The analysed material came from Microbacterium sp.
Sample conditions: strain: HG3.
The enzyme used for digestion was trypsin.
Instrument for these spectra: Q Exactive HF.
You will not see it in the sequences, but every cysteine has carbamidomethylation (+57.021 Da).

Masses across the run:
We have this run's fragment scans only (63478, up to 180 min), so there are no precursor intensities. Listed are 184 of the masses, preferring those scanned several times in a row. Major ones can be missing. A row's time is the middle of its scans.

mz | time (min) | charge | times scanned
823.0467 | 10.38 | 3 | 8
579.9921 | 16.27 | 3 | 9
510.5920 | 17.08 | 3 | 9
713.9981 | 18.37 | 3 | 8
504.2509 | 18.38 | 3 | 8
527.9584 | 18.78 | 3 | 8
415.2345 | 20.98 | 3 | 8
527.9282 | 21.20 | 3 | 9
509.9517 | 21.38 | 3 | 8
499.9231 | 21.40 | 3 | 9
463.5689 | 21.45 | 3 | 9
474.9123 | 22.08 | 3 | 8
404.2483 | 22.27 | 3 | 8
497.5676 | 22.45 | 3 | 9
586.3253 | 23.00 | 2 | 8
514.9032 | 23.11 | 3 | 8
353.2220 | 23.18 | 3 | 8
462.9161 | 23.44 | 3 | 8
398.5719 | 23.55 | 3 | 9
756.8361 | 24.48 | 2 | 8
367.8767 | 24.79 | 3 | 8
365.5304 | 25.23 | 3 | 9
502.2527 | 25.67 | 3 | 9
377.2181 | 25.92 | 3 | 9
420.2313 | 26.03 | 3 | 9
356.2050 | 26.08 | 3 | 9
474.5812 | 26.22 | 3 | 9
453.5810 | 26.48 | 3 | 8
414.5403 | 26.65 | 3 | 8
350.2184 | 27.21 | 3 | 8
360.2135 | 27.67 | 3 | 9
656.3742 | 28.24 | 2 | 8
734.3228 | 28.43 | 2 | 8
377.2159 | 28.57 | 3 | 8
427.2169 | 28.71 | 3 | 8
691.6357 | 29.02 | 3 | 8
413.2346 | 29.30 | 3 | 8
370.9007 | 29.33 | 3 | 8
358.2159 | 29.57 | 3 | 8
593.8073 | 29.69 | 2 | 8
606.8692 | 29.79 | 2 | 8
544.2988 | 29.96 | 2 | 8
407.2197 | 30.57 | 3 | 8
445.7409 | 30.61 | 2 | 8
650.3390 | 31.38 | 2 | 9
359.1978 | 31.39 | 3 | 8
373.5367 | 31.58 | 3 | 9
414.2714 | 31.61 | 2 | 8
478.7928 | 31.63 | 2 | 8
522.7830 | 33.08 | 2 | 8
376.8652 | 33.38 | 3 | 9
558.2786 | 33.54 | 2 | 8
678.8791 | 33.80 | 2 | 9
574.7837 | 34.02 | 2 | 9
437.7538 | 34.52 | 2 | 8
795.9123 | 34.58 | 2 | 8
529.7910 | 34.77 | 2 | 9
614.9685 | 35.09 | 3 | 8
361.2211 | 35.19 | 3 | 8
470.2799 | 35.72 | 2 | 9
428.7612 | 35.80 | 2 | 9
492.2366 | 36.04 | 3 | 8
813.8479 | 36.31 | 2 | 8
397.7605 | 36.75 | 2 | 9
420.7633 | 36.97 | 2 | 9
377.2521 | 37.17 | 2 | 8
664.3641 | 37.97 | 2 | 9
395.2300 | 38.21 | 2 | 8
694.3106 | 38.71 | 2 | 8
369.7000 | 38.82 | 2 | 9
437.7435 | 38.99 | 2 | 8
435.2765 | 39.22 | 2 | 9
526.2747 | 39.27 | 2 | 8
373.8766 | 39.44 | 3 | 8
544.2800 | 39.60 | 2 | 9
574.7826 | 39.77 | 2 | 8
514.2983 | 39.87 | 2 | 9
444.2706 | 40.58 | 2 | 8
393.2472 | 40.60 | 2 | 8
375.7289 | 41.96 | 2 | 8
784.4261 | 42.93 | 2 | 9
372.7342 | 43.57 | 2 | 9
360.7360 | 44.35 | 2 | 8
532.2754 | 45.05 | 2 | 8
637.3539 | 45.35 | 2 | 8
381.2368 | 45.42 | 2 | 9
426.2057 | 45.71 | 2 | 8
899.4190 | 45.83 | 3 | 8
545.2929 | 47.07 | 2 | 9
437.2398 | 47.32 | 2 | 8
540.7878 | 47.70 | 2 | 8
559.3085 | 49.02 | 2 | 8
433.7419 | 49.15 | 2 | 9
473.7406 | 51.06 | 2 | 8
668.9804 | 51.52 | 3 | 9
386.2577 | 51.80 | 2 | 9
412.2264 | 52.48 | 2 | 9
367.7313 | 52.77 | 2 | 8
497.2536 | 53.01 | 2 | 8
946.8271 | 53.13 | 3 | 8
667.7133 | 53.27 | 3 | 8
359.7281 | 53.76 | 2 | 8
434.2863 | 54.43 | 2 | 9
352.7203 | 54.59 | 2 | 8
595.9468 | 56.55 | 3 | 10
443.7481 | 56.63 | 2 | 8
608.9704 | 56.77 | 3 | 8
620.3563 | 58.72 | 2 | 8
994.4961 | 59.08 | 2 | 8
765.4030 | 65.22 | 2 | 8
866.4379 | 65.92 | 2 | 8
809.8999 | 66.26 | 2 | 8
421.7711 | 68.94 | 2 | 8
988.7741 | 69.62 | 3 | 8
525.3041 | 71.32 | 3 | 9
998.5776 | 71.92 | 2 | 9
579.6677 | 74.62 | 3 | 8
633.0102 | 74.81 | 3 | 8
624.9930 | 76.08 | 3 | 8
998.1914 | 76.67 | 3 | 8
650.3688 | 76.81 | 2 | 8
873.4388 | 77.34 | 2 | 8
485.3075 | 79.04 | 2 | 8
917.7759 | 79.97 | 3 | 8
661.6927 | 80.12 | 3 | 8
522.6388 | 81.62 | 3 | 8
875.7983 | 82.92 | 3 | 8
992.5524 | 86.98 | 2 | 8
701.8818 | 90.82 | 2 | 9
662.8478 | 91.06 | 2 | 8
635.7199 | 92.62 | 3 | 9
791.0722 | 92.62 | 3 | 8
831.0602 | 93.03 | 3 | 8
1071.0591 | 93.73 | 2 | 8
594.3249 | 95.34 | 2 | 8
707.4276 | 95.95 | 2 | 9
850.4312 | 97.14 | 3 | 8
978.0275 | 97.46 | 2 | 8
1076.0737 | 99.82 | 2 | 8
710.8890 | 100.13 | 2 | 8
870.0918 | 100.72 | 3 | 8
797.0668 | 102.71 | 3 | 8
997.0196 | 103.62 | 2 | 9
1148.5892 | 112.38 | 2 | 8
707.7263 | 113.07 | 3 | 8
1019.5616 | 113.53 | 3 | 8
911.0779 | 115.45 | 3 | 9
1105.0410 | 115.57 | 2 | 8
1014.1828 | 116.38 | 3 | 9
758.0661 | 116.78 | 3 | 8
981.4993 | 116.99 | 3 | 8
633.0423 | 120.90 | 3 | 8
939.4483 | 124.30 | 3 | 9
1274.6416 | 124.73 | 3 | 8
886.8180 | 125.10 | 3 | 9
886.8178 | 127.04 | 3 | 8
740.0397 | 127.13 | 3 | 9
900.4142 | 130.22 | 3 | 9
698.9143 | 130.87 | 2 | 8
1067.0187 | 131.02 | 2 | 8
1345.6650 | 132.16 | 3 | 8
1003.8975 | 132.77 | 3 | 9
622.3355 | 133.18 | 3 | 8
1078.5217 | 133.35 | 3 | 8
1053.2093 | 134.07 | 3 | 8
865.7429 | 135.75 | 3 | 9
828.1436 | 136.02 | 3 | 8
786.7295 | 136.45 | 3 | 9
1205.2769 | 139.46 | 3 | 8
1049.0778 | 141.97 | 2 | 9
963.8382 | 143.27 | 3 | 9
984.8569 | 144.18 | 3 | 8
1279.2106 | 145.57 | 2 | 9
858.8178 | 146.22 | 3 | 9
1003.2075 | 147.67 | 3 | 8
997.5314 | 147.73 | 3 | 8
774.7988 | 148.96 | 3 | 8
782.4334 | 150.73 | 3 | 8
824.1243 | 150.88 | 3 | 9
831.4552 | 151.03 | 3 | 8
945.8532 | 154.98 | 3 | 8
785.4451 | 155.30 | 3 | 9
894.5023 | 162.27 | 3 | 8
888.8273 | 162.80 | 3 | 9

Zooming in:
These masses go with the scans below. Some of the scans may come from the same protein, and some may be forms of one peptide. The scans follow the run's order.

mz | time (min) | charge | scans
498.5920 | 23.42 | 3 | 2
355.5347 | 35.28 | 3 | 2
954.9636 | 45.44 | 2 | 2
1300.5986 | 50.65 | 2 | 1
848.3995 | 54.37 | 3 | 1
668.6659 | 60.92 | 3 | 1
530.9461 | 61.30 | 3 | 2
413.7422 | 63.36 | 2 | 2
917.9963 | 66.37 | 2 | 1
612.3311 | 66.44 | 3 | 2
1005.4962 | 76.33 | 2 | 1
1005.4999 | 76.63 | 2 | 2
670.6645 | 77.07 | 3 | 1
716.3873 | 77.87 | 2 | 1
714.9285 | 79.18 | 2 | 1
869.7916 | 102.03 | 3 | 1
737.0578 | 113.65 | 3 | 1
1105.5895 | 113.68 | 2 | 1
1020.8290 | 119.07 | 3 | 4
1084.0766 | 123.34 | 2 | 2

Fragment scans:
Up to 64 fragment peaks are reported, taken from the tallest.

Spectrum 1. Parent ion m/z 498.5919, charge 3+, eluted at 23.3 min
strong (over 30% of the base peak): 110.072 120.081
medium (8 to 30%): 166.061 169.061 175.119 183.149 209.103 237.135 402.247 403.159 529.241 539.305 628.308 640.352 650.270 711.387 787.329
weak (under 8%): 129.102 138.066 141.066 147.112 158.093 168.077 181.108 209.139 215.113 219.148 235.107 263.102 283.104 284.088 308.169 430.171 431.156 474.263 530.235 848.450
Annotation:
ion	m/z
y1 +R	175.119
y4 +GIG	402.247
y5 +H	539.305
y6 +T	640.352
y7 +A	711.387
y8 +H	848.450
y9 2+ +V	474.263
y2-NH3	215.113
b2-H2O	168.077
b2-NH3	169.061
b3-H2O	283.104
b3-NH3	284.088
b4-H2O	430.171
b4-NH3	431.156
b5-H2O	529.241
b6-H2O	628.308
a2	158.093
internal HA-CO	181.108
internal HA	209.103
internal VH-CO	209.139
internal DF-CO	235.107
internal VH	237.135
internal DF	263.102
internal VHA	308.169
immonium H	110.072
immonium F	120.081
Top hit: QGDFVVHATHGIGR (confidence 99%)
From: Transcription-repair coupling factor (mfd, A0ACD4B2W8, Microbacterium maritypicum)

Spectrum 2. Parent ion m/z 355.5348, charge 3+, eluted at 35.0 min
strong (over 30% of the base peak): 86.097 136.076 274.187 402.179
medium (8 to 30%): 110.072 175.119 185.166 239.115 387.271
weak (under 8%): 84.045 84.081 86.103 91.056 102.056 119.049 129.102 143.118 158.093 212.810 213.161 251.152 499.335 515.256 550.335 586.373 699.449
Annotation:
ion	m/z
y1 +R	175.119
y2 +V	274.187
y3 +L	387.271
y4 +Y	550.335
b2 +TH	239.115
b3 +Y	402.179
b4 +I	515.256
y1-NH3	158.093
internal LV-CO	185.166
internal LV	213.161
immonium L/I	86.097
immonium H	110.072
immonium Y	136.076
Top hit: THYIYLVR (confidence 99%)
From: Histidine phosphatase family protein (NMQ05_10355, A0ACD4B1V2, Microbacterium maritypicum)

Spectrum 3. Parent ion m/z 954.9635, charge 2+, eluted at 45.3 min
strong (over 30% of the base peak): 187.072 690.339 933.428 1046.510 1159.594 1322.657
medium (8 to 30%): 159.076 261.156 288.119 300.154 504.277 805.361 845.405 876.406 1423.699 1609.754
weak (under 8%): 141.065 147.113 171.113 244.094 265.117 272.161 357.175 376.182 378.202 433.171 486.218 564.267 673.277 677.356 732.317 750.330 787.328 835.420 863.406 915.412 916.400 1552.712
Annotation:
ion	m/z
y1 +K	147.113
y2 +N	261.156
y3 +D	376.182
y4 +K	504.277
y6 +GE	690.339
y7 +D	805.361
y8 +A	876.406
y9 +G	933.428
y10 +I	1046.510
y11 +L	1159.594
y12 +Y	1322.657
y13 +T	1423.699
y15 +GE	1609.754
b2 +GE	187.072
b3 +I	300.154
b4 +G	357.175
b5 +E	486.218
b7 +TY	750.330
b8 +L	863.406
y9-H2O	915.412
y9-NH3	916.400
b7-H2O	732.317
b8-H2O	845.405
a2	159.076
a3	272.161
a8	835.420
internal IG	171.113
internal GAD	244.094
internal TY	265.117
internal GET	288.119
internal TYL	378.202
Top hit: GEIGETYLIGADGEKDNK (confidence 99%)
From: a variant or close relative of dTDP-glucose 4,6-dehydratase (rfbB, A0AAD3X164, Microbacterium maritypicum)

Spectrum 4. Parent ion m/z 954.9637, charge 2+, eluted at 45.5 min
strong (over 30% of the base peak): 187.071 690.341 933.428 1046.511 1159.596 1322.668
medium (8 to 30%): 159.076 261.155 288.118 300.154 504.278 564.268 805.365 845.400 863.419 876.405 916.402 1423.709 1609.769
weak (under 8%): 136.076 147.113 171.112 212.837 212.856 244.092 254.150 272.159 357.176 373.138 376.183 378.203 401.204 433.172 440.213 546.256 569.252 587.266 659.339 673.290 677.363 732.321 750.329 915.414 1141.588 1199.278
Same precursor as scan 3 and at about the same time. Recurring here: scan 3's y7, y8, y9, y10, y11, y12, y13 and y15.
Annotation:
ion	m/z
y1 +K	147.113
y2 +N	261.155
y3 +D	376.183
y4 +K	504.278
y6 +GE	690.341
y7 +D	805.365
y8 +A	876.405
y9 +G	933.428
y10 +I	1046.511
y11 +L	1159.596
y12 +Y	1322.668
y13 +T	1423.709
y15 +GE	1609.769
b2 +GE	187.071
b3 +I	300.154
b4 +G	357.176
b6 +ET	587.266
b7 +Y	750.329
b8 +L	863.419
y9-H2O	915.414
y9-NH3	916.402
y11-H2O	1141.588
b6-H2O	569.252
b7-H2O	732.321
b8-H2O	845.400
a2	159.076
a3	272.159
internal IG	171.112
internal GAD	244.092
internal GET	288.118
internal ADGE	373.138
internal TYL	378.203
internal IGET	401.204
immonium Y	136.076
Top hit: GEIGETYLIGADGEKDNK (confidence 99%)
From: a variant or close relative of dTDP-glucose 4,6-dehydratase (rfbB, A0AAD3X164, Microbacterium maritypicum)

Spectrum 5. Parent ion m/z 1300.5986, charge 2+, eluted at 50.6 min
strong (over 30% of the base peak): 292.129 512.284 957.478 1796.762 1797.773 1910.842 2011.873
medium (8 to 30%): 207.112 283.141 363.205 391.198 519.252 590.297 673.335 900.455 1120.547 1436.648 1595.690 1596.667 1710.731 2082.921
Annotation:
ion	m/z
y4	512.284
y7 +PYQ	900.455
y8 +G	957.478
y9 +Y	1120.547
y13	1595.690
y15 +SN	1796.762
b3 +SFG	292.129
b4 +V	391.198
b5 +Q	519.252
b6 +A	590.297
b17	1797.773
b7-H2O	673.335
a2	207.112
a4	363.205
Top hit: SFGVQATISNCSNNYGPYQHVEK (confidence 99%)
From: dTDP-glucose 4,6-dehydratase (rfbB, A0AAD3X164, Microbacterium maritypicum)

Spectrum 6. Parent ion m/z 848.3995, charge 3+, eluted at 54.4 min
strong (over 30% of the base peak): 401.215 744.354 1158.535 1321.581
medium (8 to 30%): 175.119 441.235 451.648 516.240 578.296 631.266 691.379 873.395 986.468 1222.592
Annotation:
ion	m/z
y1 +R	175.119
y3 +PE	401.215
y4 +D	516.240
y5 +D	631.266
y6 +L	744.354
y7 +E	873.395
y8 +L	986.468
y10 +GD	1158.535
y11 +Y	1321.581
b3 +RFH	441.235
b4 +H	578.296
b5 +I	691.379
b10	1222.592
Top hit: RFHHISTDEVYGDLELDDPER (confidence 99%)
From: dTDP-glucose 4,6-dehydratase (rfbB, A0AAD3X164, Microbacterium maritypicum) (or a close relative)

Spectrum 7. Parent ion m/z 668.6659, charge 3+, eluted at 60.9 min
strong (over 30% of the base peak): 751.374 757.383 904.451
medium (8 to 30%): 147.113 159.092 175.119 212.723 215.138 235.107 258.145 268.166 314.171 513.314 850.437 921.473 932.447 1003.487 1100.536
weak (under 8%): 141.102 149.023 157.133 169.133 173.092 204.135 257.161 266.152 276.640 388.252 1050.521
Annotation:
ion	m/z
y1 +K	147.113
y3 +IQ	388.252
y7	932.447
y8 +A	1003.487
y9 +P	1100.536
b5	513.314
b5 2+	257.161
b7 +ED	757.383
b8 +F	904.451
y2-NH3	258.145
immonium W	159.092
Top hit: RVTGVEDFPADNEWIQK (confidence 90%)
Looks chimeric with: ATLEAVGGYLGER, 2+, precursor 668.35. Ions: b2 173.092, y1 175.119, y7 751.374, y8 850.437, y9 921.473, y10 1050.521

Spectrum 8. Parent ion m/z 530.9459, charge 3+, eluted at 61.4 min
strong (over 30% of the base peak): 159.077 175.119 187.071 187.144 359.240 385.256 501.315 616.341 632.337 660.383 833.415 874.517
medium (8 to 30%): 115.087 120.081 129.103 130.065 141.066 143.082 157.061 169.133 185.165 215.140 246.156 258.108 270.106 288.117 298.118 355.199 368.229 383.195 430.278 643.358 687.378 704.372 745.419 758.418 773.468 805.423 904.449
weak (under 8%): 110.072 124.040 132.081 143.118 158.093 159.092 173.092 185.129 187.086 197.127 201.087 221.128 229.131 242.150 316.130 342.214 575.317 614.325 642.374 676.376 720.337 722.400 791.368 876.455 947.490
Annotation:
ion	m/z
y1 +R	175.119
y2 +A	246.156
y3 +L	359.240
y4 +A	430.278
y5 +A	501.315
y6 +D	616.341
y7 +A	687.378
y8 +A	758.418
b6	704.372
b7 +E	833.415
b8 +A	904.449
y1-NH3	158.093
y2-NH3	229.131
y3-NH3	342.214
a6	676.376
a7	805.423
a8	876.455
internal AAD	258.108
immonium F	120.081
Top hit: LDRTFAEAADAALAR (confidence 99%)
Looks chimeric with: GETIQFPLR, 2+, precursor 530.79. Ions: b2 187.071, b3 288.117, y3 385.256, y5 660.383, y6 773.468, y7 874.517

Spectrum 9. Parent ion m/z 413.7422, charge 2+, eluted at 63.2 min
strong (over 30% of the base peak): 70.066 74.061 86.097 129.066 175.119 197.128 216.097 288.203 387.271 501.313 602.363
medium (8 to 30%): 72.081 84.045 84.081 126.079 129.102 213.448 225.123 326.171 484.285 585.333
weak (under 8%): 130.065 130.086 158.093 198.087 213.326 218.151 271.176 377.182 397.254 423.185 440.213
Annotation:
ion	m/z
y1 +R	175.119
y2 +I	288.203
y3 +V	387.271
y4 +N	501.313
y5 +T	602.363
b2 +[Gln->pyro-Glu]-QI	225.123
b3 +T	326.171
b4 +N	440.213
y1-NH3	158.093
y2-NH3	271.176
y4-NH3	484.285
y5-NH3	585.333
b4-NH3	423.185
a1	84.045
a2	197.128
internal TN-H2O	198.087
internal TN	216.097
immonium V	72.081
immonium T	74.061
immonium L/I	86.097
Top hit: [Gln->pyro-Glu]-QITNVIR (confidence 85%); [Gln->pyro-Glu]-QITNVLR (confidence 10%)
These differ only by I and L, which have the same mass.
From: dTDP-glucose 4,6-dehydratase (rfbB, A0AAD3X164, Microbacterium maritypicum)

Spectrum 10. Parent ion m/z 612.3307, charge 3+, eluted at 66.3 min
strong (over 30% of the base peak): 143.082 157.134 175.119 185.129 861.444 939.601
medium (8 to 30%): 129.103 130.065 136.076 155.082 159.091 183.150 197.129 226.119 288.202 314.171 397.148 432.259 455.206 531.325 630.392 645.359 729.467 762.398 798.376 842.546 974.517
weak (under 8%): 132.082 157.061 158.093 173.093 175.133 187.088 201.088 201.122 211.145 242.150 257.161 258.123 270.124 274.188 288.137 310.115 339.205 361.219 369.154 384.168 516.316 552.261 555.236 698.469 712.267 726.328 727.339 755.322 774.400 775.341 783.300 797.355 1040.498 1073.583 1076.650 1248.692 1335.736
Annotation:
ion	m/z
y1 +R	175.119
y2 +V	274.188
y3 +S	361.219
y4 +A	432.259
y5 +V	531.325
y6 +V	630.392
y7 +V	729.467
y8 +L	842.546
y9 +P	939.601
y10 +H	1076.650
y13 +SGD	1335.736
y16 2+ +AEW	861.444
b2 +IA	185.129
b3 +E	314.171
y1-NH3	158.093
y2-NH3	257.161
a2	157.134
internal AE-CO	173.093
internal PL-CO	183.150
internal AE	201.088
internal PL	211.145
internal GDH	310.115
internal SGDH	397.148
immonium W	159.091
Top hit: IAEWSGDHPLVVVASVR (confidence 99%)
From: Transcription-repair coupling factor (mfd, A0ACD4B2W8, Microbacterium maritypicum)

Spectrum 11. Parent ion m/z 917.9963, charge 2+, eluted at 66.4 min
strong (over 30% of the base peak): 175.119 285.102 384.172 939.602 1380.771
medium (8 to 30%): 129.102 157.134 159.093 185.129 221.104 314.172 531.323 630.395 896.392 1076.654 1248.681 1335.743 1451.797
Same neutral mass as scan 10, in a different charge state and at about the same time. Recurring here: that scan's b2, b3, y1, y5, y6, y9, y10 and y13.
Annotation:
ion	m/z
y1 +R	175.119
y5	531.323
y6 +V	630.395
y9 +PLV	939.602
y10 +H	1076.654
y13 +SGD	1335.743
b2 +IA	185.129
b3 +E	314.172
b8	896.392
a2	157.134
immonium W	159.093
Top hit: IAEWSGDHPLVVVASVR (confidence 99%)
From: Transcription-repair coupling factor (mfd, A0ACD4B2W8, Microbacterium maritypicum)

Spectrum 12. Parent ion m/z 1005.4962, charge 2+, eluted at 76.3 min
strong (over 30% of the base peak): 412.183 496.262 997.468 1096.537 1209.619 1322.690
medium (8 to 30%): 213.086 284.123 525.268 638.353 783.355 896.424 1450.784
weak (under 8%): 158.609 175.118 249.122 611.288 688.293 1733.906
Annotation:
ion	m/z
y1 +R	175.118
y4 +PHS	496.262
y5 +D	611.288
y8 +GVE	896.424
y9 +T	997.468
y10 +V	1096.537
y11 +L	1209.619
b6	688.293
a2	249.122
internal PD	213.086
internal PDA	284.123
internal PDAQ	412.183
internal PDAQI	525.268
internal PDAQIL	638.353
Top hit: EFPDAQILVTGVEDPHSR (confidence 99%)

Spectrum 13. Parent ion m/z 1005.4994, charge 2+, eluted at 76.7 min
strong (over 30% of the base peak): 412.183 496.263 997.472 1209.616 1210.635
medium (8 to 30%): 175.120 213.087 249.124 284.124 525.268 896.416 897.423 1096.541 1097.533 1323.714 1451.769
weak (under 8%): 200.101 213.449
Same precursor as scan 12 and at about the same time. Recurring here: that scan's y1, y4, y8, y9, y10 and y11.
Annotation:
ion	m/z
y1 +R	175.120
y4 +PHS	496.263
y8	896.416
y9 +T	997.472
y10 +V	1096.541
y11 +L	1209.616
b8-NH3	897.423
a2	249.124
internal AQ	200.101
internal PD	213.087
internal PDA	284.124
internal PDAQ	412.183
internal PDAQI	525.268
Top hit: EFPDAQILVTGVEDPHSR (confidence 90%)

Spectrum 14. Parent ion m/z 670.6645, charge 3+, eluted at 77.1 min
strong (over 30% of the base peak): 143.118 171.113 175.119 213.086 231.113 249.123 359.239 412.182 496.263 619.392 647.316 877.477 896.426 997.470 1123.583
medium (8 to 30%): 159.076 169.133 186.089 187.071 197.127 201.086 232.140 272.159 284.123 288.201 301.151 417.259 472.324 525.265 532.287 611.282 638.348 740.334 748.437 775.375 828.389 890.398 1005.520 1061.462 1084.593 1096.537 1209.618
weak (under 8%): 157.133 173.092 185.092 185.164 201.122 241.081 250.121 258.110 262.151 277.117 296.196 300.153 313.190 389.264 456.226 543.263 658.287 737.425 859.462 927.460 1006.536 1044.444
Same neutral mass as scan 12, at another charge. Recurring here: scan 12's y1, y4, y5, y8, y9, y10 and y11.
Annotation:
ion	m/z
y1 +R	175.119
y2 +S	262.151
y4 +PH	496.263
y5 +D	611.282
y6 +E	740.334
y8 +GV	896.426
y9 +T	997.470
y10 +V	1096.537
y11 +L	1209.618
b2 +EF	277.117
a2	249.123
internal PDA	284.123
internal PDAQ	412.182
internal PDAQI	525.265
internal PDAQIL	638.348
Top hit: EFPDAQILVTGVEDPHSR (confidence 90%)
Looks chimeric with: RFIDDQDNGAEEFLALR, 3+, precursor 670.33. Ions: y2 288.201, y3 359.239, b3 417.259, y4 472.324, b4 532.287, y5 619.392, b5 647.316, y6 748.437, b6 775.375, y7 877.477, b7 890.398, b9 1061.462

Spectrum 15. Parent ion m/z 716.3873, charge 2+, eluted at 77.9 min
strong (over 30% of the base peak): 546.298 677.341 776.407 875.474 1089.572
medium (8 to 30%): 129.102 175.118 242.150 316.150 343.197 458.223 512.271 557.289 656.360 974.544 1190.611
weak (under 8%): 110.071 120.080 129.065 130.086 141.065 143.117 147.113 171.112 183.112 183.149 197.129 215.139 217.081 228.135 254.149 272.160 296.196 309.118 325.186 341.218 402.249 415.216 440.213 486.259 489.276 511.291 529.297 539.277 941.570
Annotation:
ion	m/z
y1 +R	175.118
y3 +NL	402.249
y4 +S	489.276
y5 +G	546.298
y6 +M	677.341
y7 +V	776.407
y8 +V	875.474
y9 +V	974.544
y10 +D	1089.572
y11 +T	1190.611
b2 +AG	129.065
b3 +L	242.150
b4 +T	343.197
b5 +D	458.223
b6 +V	557.289
b7 +V	656.360
b4-H2O	325.186
b5-H2O	440.213
b6-H2O	539.277
a6	529.297
internal GL-CO	143.117
internal GL	171.112
internal LT-H2O	197.129
internal LT	215.139
internal TD	217.081
internal NL	228.135
internal GLT-H2O	254.149
internal GLT	272.160
internal TDV	316.150
internal TDVV	415.216
Top hit: AGLTDVVVMGSNLR (confidence 99%)
From: Transcription-repair coupling factor (mfd, A0ACD4B2W8, Microbacterium maritypicum)

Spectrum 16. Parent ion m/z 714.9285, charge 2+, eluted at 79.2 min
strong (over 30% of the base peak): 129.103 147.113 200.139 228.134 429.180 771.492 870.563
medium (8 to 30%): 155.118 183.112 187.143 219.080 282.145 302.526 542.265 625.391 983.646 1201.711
Annotation:
ion	m/z
y1 +K	147.113
y7	771.492
y8 +V	870.563
y9 +L	983.646
y11 +AM[Oxidation]	1201.711
b2 +QV	228.134
y1-H2O	129.103
b3-NH3	282.145
b4-NH3	429.180
b5-NH3	542.265
a2	200.139
internal AM[Oxidation]	219.080
internal PTTLLV	625.391
Top hit: QVAM[Oxidation]LVPTTLLVK (confidence 90%)
From: Transcription-repair coupling factor (mfd, A0ACD4B2W8, Microbacterium maritypicum)

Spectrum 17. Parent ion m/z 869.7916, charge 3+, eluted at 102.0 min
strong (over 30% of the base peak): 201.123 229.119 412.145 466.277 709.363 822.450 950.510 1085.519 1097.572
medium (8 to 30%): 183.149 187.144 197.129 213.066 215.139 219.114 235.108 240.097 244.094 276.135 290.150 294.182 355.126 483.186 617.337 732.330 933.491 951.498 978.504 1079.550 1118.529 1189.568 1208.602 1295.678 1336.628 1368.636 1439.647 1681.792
Annotation:
ion	m/z
y3 +KYR	466.277
y5 +QD	709.363
y6 +I	822.450
y7 +Q	950.510
y8 +F	1097.572
b2 +DL	229.119
b9	1085.519
y7-NH3	933.491
y8-H2O	1079.550
a2	201.123
internal LT-CO	187.144
internal LT-H2O	197.129
internal LT	215.139
internal QD	244.094
internal FQ	276.135
Top hit: DLYSSYKDLPLTIFQIQDKYR with an M+1 precursor (confidence 90%)

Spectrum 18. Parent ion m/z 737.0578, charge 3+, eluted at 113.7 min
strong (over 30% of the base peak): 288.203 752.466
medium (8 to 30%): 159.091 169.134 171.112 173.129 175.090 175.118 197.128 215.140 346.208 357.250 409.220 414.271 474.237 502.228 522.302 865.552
Annotation:
ion	m/z
y3 +PLK	357.250
y4 +G	414.271
y8	752.466
y9 +L	865.552
a2	175.090
Top hit: MAEGIPVEGMESLLPAVAGPLK (confidence 60%)
From: Transcription-repair coupling factor (mfd, A0ACD4B2W8, Microbacterium maritypicum), if the peptide is right

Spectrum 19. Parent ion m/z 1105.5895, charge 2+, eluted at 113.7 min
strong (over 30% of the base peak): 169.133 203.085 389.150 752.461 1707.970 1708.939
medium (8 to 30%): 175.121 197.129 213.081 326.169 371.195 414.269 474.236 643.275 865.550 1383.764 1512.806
Annotation:
ion	m/z
y4	414.269
y8	752.461
y9 +L	865.550
b2 +MA	203.085
b4 +EG	389.150
internal PVE	326.169
internal AEGI	371.195
internal PVEGME	643.275
Top hit: MAEGIPVEGMESLLPAVAGPLK with an M+1 precursor (confidence 60%)
From: Transcription-repair coupling factor (mfd, A0ACD4B2W8, Microbacterium maritypicum), if the peptide is right

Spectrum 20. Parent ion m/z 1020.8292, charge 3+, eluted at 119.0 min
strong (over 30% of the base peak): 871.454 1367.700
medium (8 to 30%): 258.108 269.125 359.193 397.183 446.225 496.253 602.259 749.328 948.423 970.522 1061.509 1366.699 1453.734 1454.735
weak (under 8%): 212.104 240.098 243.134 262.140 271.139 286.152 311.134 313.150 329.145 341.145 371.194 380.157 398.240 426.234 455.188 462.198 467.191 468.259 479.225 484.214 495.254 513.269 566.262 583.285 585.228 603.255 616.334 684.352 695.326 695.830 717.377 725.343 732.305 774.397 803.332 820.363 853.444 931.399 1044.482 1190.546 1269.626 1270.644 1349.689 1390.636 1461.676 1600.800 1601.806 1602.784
Annotation:
ion	m/z
y2 +DK	262.140
y3 +P	359.193
y4 +S	446.225
y6 +GI	616.334
y7 +T	717.377
y8 +G	774.397
y9 +P	871.454
y10 +V	970.522
y14	1366.699
y15 +S	1453.734
y16 +F	1600.800
b2 +NP	212.104
b3 +E	341.145
b4 +N	455.188
b5 +F	602.259
b6 +F	749.328
b7 +A	820.363
b8 +Q	948.423
b9 +I	1061.509
b10 +E	1190.546
y9-H2O	853.444
b5-NH3	585.228
b6-NH3	732.305
b7-NH3	803.332
b8-NH3	931.399
b9-NH3	1044.482
a3	313.150
internal EQ-H2O	240.098
internal IE	243.134
internal EQ	258.108
internal PGN	269.125
internal QAA	271.139
internal EQA-H2O	311.134
internal EQA	329.145
internal QIE	371.194
internal PGNQ	397.183
internal PGTGI	426.234
internal PGNQV	496.253
internal PGTGIS	513.269
y14 isotope	1367.700
y15 isotope	1454.735
y16 isotope	1601.806
Top hit: NPENFFAQIEQAAFSPGNQVPGTGISPDK (confidence 99%)

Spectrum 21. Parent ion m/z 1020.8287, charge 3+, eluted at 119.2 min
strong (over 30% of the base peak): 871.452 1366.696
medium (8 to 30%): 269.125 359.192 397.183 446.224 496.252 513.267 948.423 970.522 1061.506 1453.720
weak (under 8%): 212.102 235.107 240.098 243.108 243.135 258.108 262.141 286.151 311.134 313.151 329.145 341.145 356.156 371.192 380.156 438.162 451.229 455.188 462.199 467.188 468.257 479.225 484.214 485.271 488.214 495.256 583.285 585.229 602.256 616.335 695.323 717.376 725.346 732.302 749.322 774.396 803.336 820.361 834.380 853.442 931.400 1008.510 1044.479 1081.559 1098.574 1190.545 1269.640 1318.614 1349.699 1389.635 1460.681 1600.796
Same precursor as scan 20 and at about the same time. The peaks in common include scan 20's y6, y7, y8, y9, y10, y14, y15 and y16.
Annotation:
ion	m/z
y2 +DK	262.141
y3 +P	359.192
y4 +S	446.224
y6 +GI	616.335
y7 +T	717.376
y8 +G	774.396
y9 +P	871.452
y10 +V	970.522
y11 +Q	1098.574
y13 +GN	1269.640
y14 +P	1366.696
y15 +S	1453.720
y16 +F	1600.796
b2 +NP	212.102
b3 +E	341.145
b4 +N	455.188
b5 +F	602.256
b6 +F	749.322
b7 +A	820.361
b8 +Q	948.423
b9 +I	1061.506
b10 +E	1190.545
b11 +Q	1318.614
b12 +A	1389.635
b13 +A	1460.681
y9-H2O	853.442
y11-NH3	1081.559
b4-NH3	438.162
b5-NH3	585.229
b6-NH3	732.302
b7-NH3	803.336
b8-NH3	931.400
b9-NH3	1044.479
a3	313.151
internal FS	235.107
internal EQ-H2O	240.098
internal NQ	243.108
internal IE	243.135
internal EQ	258.108
internal PGN	269.125
internal EQA-H2O	311.134
internal EQA	329.145
internal SPGN	356.156
internal QIE	371.192
internal PGNQ	397.183
internal PENF	488.214
internal PGNQV	496.252
internal PGTGIS	513.267
Top hit: NPENFFAQIEQAAFSPGNQVPGTGISPDK (confidence 99%)

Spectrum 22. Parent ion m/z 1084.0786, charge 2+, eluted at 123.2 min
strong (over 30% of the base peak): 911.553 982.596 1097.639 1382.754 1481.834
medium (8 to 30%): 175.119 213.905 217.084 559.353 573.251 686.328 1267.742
Annotation:
ion	m/z
y5	559.353
y9	911.553
y10 +A	982.596
y11 +D	1097.639
y13 +GL	1267.742
y14 +D	1382.754
y15 +V	1481.834
b2 +TD	217.084
b6	573.251
b7 +L	686.328
Top hit: TDADLGLVDGLDAPALAGLLEK (confidence 45%); TDADIGLVDGLDAPALAGLIEK (confidence 45%)
These differ only by I and L, which have the same mass.
From: Transcription-repair coupling factor (mfd, A0ACD4B2W8, Microbacterium maritypicum)

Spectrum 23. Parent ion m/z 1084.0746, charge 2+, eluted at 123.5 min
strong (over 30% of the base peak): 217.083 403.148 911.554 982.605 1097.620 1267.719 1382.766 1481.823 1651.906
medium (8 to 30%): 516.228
Annotation:
ion	m/z
y9	911.554
y10 +A	982.605
y11 +D	1097.620
y13 +GL	1267.719
y14 +D	1382.766
y15 +V	1481.823
y17 +GL	1651.906
b2 +TD	217.083
b4 +AD	403.148
b5 +L	516.228
Top hit: TDADLGLVDGLDAPALAGLLEK (confidence 45%); TDADIGLVDGLDAPALAGLIEK (confidence 45%)
These differ only by I and L, which have the same mass.
From: Transcription-repair coupling factor (mfd, A0ACD4B2W8, Microbacterium maritypicum)

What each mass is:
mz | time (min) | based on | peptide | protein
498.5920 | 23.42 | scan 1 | QGDFVVHATHGIGR | mfd
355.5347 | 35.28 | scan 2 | THYIYLVR | Histidine phosphatase family protein (A0ACD4B1V2)
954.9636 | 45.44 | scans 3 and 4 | GEIGETYLIGADGEKDNK | a variant or close relative of rfbB
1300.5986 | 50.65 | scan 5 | SFGVQATISNCSNNYGPYQHVEK | rfbB
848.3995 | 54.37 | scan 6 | RFHHISTDEVYGDLELDDPER | rfbB (or a close relative)
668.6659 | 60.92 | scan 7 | RVTGVEDFPADNEWIQK | -
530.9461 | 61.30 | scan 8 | LDRTFAEAADAALAR | -
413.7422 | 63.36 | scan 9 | [Gln->pyro-Glu]-QITNVIR | rfbB
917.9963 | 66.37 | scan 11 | IAEWSGDHPLVVVASVR | mfd
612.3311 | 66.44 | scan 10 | IAEWSGDHPLVVVASVR | mfd
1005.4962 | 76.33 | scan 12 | EFPDAQILVTGVEDPHSR | -
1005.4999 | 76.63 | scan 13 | EFPDAQILVTGVEDPHSR | -
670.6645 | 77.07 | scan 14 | EFPDAQILVTGVEDPHSR | -
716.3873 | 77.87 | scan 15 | AGLTDVVVMGSNLR | mfd
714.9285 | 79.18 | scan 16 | QVAM[Oxidation]LVPTTLLVK | mfd
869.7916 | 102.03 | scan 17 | DLYSSYKDLPLTIFQIQDKYR with an M+1 precursor | -
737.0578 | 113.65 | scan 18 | MAEGIPVEGMESLLPAVAGPLK (uncertain) | mfd, if the peptide is right
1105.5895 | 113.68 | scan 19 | MAEGIPVEGMESLLPAVAGPLK with an M+1 precursor (uncertain) | mfd, if the peptide is right
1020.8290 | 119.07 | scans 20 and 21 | NPENFFAQIEQAAFSPGNQVPGTGISPDK | -
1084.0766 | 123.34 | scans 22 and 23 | TDADLGLVDGLDAPALAGLLEK (I or L uncertain) | mfd

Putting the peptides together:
- Scans 1, 10, 11, 15, 16, 22 and 23: 5 peptides of Transcription-repair coupling factor (mfd, A0ACD4B2W8, Microbacterium maritypicum). These scans cover residues 25-46, 113-129, 502-515, 685-697 and 1106-1119 of its 1191 residues. Scans 18 and 19 may belong here too.
- Scans 3, 4, 5, 6 and 9: 4 peptides of dTDP-glucose 4,6-dehydratase (rfbB, A0AAD3X164, Microbacterium maritypicum) or of its close relatives.